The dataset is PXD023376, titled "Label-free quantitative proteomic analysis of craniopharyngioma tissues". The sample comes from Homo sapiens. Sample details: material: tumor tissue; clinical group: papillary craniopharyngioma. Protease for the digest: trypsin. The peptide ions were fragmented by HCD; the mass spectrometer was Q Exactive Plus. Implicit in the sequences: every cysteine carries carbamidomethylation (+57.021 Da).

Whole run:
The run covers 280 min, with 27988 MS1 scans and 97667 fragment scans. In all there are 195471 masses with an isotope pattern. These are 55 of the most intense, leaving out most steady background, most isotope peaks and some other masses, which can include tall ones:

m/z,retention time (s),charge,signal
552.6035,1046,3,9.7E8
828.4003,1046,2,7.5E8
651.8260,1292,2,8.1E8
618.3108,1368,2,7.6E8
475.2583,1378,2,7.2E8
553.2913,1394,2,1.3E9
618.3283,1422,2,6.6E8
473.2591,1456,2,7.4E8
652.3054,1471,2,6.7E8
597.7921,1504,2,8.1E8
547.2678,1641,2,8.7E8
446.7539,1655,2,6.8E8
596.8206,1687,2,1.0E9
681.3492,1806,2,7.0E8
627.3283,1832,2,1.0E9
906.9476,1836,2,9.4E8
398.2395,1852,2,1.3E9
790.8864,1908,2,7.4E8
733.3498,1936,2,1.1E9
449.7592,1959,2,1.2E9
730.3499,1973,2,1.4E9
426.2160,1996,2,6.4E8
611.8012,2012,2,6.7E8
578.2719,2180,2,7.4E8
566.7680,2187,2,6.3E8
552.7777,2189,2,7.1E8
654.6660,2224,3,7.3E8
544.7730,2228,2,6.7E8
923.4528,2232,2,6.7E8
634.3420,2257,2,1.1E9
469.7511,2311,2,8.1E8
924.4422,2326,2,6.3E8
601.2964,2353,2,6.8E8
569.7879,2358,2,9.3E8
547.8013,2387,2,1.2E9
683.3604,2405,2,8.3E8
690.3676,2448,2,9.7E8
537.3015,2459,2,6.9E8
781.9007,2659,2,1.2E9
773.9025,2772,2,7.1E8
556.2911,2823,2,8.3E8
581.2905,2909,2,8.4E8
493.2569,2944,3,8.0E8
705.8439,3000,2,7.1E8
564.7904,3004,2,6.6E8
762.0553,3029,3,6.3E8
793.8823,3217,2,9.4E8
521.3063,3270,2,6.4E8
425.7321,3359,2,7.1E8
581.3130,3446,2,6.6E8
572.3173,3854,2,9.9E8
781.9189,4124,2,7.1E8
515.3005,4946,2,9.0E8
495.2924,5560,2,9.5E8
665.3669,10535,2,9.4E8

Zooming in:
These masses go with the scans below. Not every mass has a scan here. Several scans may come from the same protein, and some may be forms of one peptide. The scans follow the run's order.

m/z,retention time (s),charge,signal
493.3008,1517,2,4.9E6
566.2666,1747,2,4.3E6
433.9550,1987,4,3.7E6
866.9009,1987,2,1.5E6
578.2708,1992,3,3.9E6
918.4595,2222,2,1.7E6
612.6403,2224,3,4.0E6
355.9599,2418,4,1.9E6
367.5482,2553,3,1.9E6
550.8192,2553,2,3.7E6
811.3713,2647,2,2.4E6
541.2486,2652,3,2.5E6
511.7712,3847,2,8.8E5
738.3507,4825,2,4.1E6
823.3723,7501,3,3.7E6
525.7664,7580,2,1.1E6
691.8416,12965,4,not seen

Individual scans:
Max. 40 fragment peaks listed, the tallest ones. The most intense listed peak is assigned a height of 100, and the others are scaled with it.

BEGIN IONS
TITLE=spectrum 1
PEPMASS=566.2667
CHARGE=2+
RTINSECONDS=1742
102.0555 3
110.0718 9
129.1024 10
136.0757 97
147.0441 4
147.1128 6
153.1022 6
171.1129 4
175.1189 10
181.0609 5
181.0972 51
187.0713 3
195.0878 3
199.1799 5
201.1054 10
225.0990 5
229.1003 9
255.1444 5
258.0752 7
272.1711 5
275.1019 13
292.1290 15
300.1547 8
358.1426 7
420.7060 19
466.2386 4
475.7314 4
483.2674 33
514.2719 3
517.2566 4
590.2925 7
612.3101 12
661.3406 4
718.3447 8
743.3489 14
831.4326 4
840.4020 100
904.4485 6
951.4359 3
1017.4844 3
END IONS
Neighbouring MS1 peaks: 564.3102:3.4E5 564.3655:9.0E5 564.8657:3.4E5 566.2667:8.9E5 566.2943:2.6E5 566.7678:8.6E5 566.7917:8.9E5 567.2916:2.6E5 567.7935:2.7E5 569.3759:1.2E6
Putative IDs:
#1 YQPMEPNPR (confidence 0.99)
From: Myeloperoxidase (MPO, P05164)
Explained peaks:
mz,ion
102.0555,imm(E)
136.0757,imm(Y)
175.1189,y1+
201.1054,int(PM-CO)
229.1003,int(PM)
255.1444,y2-NH3+
272.1711,y2+
275.1019,b2-NH3+
292.1290,b2+
358.1426,int(PME)
420.7060,y7++
466.2386,y4-NH3+
475.7314,y8-H2O++
483.2674,y4+
612.3101,y5+
743.3489,y6+
840.4020,y7+
951.4359,y8-NH3+

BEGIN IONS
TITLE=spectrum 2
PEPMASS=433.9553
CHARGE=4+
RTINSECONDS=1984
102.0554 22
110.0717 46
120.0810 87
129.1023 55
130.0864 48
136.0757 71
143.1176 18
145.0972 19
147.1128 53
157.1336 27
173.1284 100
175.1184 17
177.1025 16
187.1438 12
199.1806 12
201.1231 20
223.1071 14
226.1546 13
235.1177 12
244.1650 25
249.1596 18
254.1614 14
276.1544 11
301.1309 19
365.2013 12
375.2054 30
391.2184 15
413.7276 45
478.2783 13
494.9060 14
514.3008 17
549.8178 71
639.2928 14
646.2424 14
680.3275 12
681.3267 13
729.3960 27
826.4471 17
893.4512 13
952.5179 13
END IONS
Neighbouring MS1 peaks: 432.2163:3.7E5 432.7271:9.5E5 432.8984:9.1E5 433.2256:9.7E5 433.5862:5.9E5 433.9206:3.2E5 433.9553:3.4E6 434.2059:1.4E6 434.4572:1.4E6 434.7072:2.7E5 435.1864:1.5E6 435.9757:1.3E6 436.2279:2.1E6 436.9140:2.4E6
Putative IDs:
#1 SYHEEFNPPKEPMK (confidence 0.90)
From: Adenylate kinase 2, mitochondrial (AK2, P54819)
Explained peaks:
mz,ion
102.0554,imm(E)
110.0717,imm(H)
120.0810,imm(F)
129.1023,y1-H2O+
130.0864,y1-NH3+
136.0757,imm(Y)
147.1128,y1+
223.1071,a2+
226.1546,int(PK)
276.1544,y7+++
301.1309,int(YH)
365.2013,y6++
375.2054,y3+
413.7276,y7++
494.9060,y12+++
646.2424,b5+
729.3960,y6+
826.4471,y7+

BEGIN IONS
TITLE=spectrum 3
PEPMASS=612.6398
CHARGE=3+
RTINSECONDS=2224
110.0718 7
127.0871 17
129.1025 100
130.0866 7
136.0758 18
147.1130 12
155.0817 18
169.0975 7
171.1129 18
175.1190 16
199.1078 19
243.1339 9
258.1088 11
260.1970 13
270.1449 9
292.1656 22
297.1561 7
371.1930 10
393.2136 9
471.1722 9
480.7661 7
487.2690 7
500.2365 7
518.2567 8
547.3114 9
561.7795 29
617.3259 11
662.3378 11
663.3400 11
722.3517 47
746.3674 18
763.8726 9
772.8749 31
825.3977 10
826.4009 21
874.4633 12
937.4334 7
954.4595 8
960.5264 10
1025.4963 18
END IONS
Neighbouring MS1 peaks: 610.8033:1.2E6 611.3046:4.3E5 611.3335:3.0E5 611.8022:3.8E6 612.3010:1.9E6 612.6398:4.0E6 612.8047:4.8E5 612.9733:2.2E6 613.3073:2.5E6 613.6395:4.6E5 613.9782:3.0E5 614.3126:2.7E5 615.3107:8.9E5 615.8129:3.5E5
Putative IDs:
#1 YKTPEEDVKEVEVDR (confidence 0.99)
From: Collagen alpha-1(XII) chain (COL12A1, Q99715)
Explained peaks:
mz,ion
136.0758,imm(Y)
175.1190,y1+
292.1656,b2+
393.2136,b3+
471.1722,int(PEED)
487.2690,y8++
518.2567,y4+
617.3259,y5+
722.3517,y12++
746.3674,y6+
763.8726,y13-H2O++
772.8749,y13++
874.4633,y7+
Probable second peptide in the scan: TPAQYDASELK, 2+, precursor 611.80. Ions: y1+ 147.1130, b2+ 199.1078, y2+ 260.1970, b3+ 270.1449, y5+ 547.3114, y6+ 662.3378, y7+ 825.3977

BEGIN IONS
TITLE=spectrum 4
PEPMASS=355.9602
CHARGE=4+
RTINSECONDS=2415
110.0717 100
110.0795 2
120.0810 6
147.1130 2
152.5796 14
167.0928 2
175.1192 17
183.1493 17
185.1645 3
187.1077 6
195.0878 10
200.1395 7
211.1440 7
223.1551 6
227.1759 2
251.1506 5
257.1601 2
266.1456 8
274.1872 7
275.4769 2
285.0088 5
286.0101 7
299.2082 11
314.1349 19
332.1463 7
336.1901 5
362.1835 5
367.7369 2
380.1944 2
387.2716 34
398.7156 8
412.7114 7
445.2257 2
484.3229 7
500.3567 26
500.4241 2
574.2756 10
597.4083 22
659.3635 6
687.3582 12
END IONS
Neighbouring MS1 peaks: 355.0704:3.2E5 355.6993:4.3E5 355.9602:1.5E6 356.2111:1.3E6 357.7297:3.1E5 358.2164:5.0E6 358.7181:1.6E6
Putative IDs:
#1 HGHIELHPLLVR (confidence 0.99)
From: Deoxynucleoside triphosphate triphosphohydrolase SAMHD1 (SAMHD1, Q9Y3Z3)
Explained peaks:
mz,ion
110.0717,imm(H)
167.0928,a2+
175.1192,y1+
183.1493,int(PL-CO)
195.0878,b2+
211.1440,int(PL)
223.1551,int(HI-CO)
227.1759,int(LL)
251.1506,int(HI)
257.1601,y2-NH3+
274.1872,y2+
275.4769,b7+++
299.2082,y5++
314.1349,b3-H2O+
332.1463,b3+
362.1835,int(HIE-H2O)
367.7369,y6++
380.1944,int(HIE)
387.2716,y3+
412.7114,b7++
500.3567,y4+
574.2756,b5+
597.4083,y5+
659.3635,a6+
687.3582,b6+

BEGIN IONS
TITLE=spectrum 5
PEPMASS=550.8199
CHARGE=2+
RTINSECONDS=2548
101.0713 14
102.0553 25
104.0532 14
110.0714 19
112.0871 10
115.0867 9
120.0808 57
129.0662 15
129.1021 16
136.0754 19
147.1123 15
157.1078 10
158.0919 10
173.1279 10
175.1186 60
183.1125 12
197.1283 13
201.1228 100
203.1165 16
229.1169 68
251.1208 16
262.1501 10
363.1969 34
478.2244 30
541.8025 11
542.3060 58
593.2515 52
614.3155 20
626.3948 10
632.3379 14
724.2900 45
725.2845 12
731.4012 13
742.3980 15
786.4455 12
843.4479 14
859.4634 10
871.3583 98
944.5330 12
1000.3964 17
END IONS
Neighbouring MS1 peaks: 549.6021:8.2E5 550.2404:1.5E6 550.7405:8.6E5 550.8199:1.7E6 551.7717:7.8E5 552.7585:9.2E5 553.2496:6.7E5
Putative IDs:
#1 RNGFPVALAR (confidence 0.90)
From: Myeloperoxidase (MPO, P05164)
Explained peaks:
mz,ion
112.0871,imm(R-NH3)
120.0808,imm(F)
157.1078,y1-H2O+
158.0919,y1-NH3+
175.1186,y1+
363.1969,b7-NH3++
542.3060,prec-NH3++
626.3948,y6+
742.3980,b7+
944.5330,y9+
Probable second peptide in the scan: VEFMDDTSR, 2+, precursor 550.24. Ions: b2+ 229.1169, y2+ 262.1501, y4+ 478.2244, y5+ 593.2515, y6+ 724.2900, y7+ 871.3583

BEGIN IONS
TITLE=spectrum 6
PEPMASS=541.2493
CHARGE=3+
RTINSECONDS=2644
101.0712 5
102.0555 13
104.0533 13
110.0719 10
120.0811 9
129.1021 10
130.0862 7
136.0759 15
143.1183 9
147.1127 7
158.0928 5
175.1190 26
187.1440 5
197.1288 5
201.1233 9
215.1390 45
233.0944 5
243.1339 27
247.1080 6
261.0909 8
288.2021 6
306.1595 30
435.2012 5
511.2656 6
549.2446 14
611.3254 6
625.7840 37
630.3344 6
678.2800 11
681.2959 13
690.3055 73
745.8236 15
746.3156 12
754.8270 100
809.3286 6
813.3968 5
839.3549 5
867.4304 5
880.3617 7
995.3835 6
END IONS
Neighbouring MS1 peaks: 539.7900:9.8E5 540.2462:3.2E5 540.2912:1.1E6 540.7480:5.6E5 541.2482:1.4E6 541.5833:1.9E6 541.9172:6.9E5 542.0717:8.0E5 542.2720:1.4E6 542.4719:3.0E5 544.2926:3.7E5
Putative IDs:
#1 IEEVRDAMENEMR (confidence 0.99)
From: MICOS complex subunit MIC60 (IMMT, Q16891)
Explained peaks:
mz,ion
102.0555,imm(E)
104.0533,imm(M)
158.0928,y1-NH3+
175.1190,y1+
215.1390,a2+
233.0944,int(ME-CO)
243.1339,b2+
261.0909,int(ME)
306.1595,y2+
435.2012,y3+
549.2446,y4+
625.7840,y10++
681.2959,y11-H2O++
690.3055,y11++
745.8236,y12-H2O++
746.3156,y12-NH3++
754.8270,y12++
809.3286,y6+
880.3617,y7+
995.3835,y8+

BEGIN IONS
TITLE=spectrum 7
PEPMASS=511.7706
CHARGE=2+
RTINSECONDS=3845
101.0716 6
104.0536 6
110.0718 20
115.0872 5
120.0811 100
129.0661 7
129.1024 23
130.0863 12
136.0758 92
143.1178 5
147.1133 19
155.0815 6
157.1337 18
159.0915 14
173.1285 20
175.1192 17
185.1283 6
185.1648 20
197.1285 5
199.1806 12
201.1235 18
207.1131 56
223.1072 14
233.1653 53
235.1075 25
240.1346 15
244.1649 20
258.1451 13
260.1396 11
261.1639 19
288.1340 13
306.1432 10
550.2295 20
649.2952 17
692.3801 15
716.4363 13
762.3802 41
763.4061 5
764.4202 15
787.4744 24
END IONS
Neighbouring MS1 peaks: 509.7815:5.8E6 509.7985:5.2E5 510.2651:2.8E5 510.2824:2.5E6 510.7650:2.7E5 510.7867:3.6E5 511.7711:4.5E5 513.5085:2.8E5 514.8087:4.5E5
Putative IDs:
#1 FLLVDCQK (confidence 0.99)
From: Protein FAM83B (FAM83B, Q5T0W9)
Explained peaks:
mz,ion
101.0716,imm(Q)
120.0811,imm(F)
129.1024,y1-H2O+
130.0863,y1-NH3+
147.1133,y1+
233.1653,a2+
258.1451,y2-NH3+
261.1639,b2+
550.2295,y4+
649.2952,y5+
762.3802,y6+

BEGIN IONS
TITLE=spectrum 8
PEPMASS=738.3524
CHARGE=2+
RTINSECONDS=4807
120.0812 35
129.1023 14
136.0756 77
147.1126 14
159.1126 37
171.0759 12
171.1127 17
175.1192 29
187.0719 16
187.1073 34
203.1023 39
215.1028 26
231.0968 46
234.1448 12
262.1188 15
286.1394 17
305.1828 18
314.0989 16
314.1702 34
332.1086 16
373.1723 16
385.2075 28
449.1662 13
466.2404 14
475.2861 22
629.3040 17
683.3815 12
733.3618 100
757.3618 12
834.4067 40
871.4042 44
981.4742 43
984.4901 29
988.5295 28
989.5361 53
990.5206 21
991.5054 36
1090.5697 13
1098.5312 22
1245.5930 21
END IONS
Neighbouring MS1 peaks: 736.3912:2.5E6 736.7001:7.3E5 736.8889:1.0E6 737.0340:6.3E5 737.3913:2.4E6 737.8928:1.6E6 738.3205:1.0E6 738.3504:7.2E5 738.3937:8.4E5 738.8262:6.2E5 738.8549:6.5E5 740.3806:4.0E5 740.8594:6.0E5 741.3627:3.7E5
Putative IDs:
#1 TEFNLNQYYQR (confidence 0.99)
From: Collagen alpha-1(XII) chain (COL12A1, Q99715)
Explained peaks:
mz,ion
120.0812,imm(F)
136.0756,imm(Y)
175.1192,y1+
203.1023,a2+
231.0968,b2+
466.2404,y3+
629.3040,y4+
757.3618,y5+
871.4042,y6+
984.4901,y7+
1098.5312,y8+
1245.5930,y9+
Probable second peptide in the scan: VDVAVNCAGIAVASK, 2+, precursor 737.39. Ions: y1+ 147.1126, b2+ 215.1028, y2+ 234.1448, y3+ 305.1828, b3+ 314.1702, b4+ 385.2075, y5+ 475.2861

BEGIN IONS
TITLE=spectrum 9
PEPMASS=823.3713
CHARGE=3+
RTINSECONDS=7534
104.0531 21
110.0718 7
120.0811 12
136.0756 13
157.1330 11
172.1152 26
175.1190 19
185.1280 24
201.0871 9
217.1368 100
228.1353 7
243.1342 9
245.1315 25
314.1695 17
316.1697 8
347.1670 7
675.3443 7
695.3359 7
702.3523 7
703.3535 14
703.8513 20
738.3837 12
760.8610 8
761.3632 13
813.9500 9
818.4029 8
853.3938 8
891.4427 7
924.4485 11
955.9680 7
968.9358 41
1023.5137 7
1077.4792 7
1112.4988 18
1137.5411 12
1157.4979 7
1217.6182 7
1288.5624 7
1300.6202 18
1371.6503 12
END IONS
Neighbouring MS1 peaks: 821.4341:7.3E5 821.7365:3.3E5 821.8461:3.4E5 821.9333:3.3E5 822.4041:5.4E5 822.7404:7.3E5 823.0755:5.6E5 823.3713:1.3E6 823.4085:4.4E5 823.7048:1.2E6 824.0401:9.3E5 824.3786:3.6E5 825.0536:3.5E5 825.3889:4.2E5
Putative IDs:
#1 MIATDPDDTHAYNVADFESLSR (confidence 0.99)
From: Collagen alpha-1(XII) chain (COL12A1, Q99715)
Explained peaks:
mz,ion
104.0531,imm(M)
110.0718,imm(H)
120.0811,imm(F)
136.0756,imm(Y)
157.1330,int(IA-CO)
175.1190,y1+
185.1280,int(IA)
217.1368,a2+
245.1315,b2+
316.1697,b3+
738.3837,y6+
853.3938,y7+
924.4485,y8+
968.9358,y17++
1023.5137,y9+
1112.4988,y20++
1137.5411,y10+
1300.6202,y11+
1371.6503,y12+

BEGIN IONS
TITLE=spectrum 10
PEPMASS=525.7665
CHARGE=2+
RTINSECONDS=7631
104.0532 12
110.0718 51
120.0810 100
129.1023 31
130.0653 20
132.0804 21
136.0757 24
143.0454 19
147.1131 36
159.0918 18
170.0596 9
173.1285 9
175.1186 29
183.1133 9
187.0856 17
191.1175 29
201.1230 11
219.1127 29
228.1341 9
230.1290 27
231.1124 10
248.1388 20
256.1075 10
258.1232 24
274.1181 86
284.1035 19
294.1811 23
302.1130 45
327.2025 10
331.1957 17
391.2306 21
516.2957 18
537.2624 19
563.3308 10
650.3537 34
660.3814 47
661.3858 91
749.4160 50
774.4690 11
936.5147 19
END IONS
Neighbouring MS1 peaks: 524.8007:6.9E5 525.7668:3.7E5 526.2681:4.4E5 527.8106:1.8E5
Putative IDs:
#1 DWVLNEFK (confidence 0.99)
From: Probable ATP-dependent RNA helicase DDX5 (DDX5, P17844)
Explained peaks:
mz,ion
120.0810,imm(F)
129.1023,y1-H2O+
147.1131,y1+
159.0918,imm(W)
274.1181,a2+
284.1035,b2-H2O+
294.1811,y2+
302.1130,b2+
327.2025,int(VLN)
537.2624,y4+
650.3537,y5+
749.4160,y6+

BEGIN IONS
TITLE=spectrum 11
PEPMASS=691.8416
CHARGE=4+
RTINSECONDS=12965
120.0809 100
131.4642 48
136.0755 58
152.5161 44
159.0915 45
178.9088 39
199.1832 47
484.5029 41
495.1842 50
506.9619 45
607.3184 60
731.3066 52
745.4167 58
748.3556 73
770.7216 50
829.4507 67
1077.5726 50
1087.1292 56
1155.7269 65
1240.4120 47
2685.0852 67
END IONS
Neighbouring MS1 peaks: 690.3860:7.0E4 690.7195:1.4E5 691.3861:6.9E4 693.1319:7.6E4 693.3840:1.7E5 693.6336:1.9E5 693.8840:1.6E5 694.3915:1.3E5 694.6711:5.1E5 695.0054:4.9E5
Putative IDs: not identified

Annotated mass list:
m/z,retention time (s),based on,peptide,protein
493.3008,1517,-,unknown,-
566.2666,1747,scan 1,YQPMEPNPR,MPO
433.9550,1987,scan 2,SYHEEFNPPKEPMK,AK2
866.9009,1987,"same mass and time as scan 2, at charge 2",SYHEEFNPPKEPMK,AK2
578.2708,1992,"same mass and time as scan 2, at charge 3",SYHEEFNPPKEPMK,AK2
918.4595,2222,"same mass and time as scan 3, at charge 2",YKTPEEDVKEVEVDR,COL12A1
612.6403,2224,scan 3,YKTPEEDVKEVEVDR,COL12A1
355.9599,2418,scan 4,HGHIELHPLLVR,SAMHD1
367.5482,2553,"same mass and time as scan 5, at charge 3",RNGFPVALAR,MPO
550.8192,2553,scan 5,RNGFPVALAR,MPO
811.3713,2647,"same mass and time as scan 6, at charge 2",IEEVRDAMENEMR,IMMT
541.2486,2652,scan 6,IEEVRDAMENEMR,IMMT
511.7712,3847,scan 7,FLLVDCQK,FAM83B
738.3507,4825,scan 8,TEFNLNQYYQR,COL12A1
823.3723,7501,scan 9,MIATDPDDTHAYNVADFESLSR,COL12A1
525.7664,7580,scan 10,DWVLNEFK,DDX5
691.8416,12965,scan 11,unknown,-

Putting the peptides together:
- Scans 1 and 5: 2 peptides of Myeloperoxidase (MPO, P05164). These scans cover residues 219-228 and 516-524 of its 745 residues.
- Scans 3, 8 and 9: 3 peptides of Collagen alpha-1(XII) chain (COL12A1, Q99715). These scans cover residues 190-200, 1345-1366 and 1600-1614 of its 3063 residues.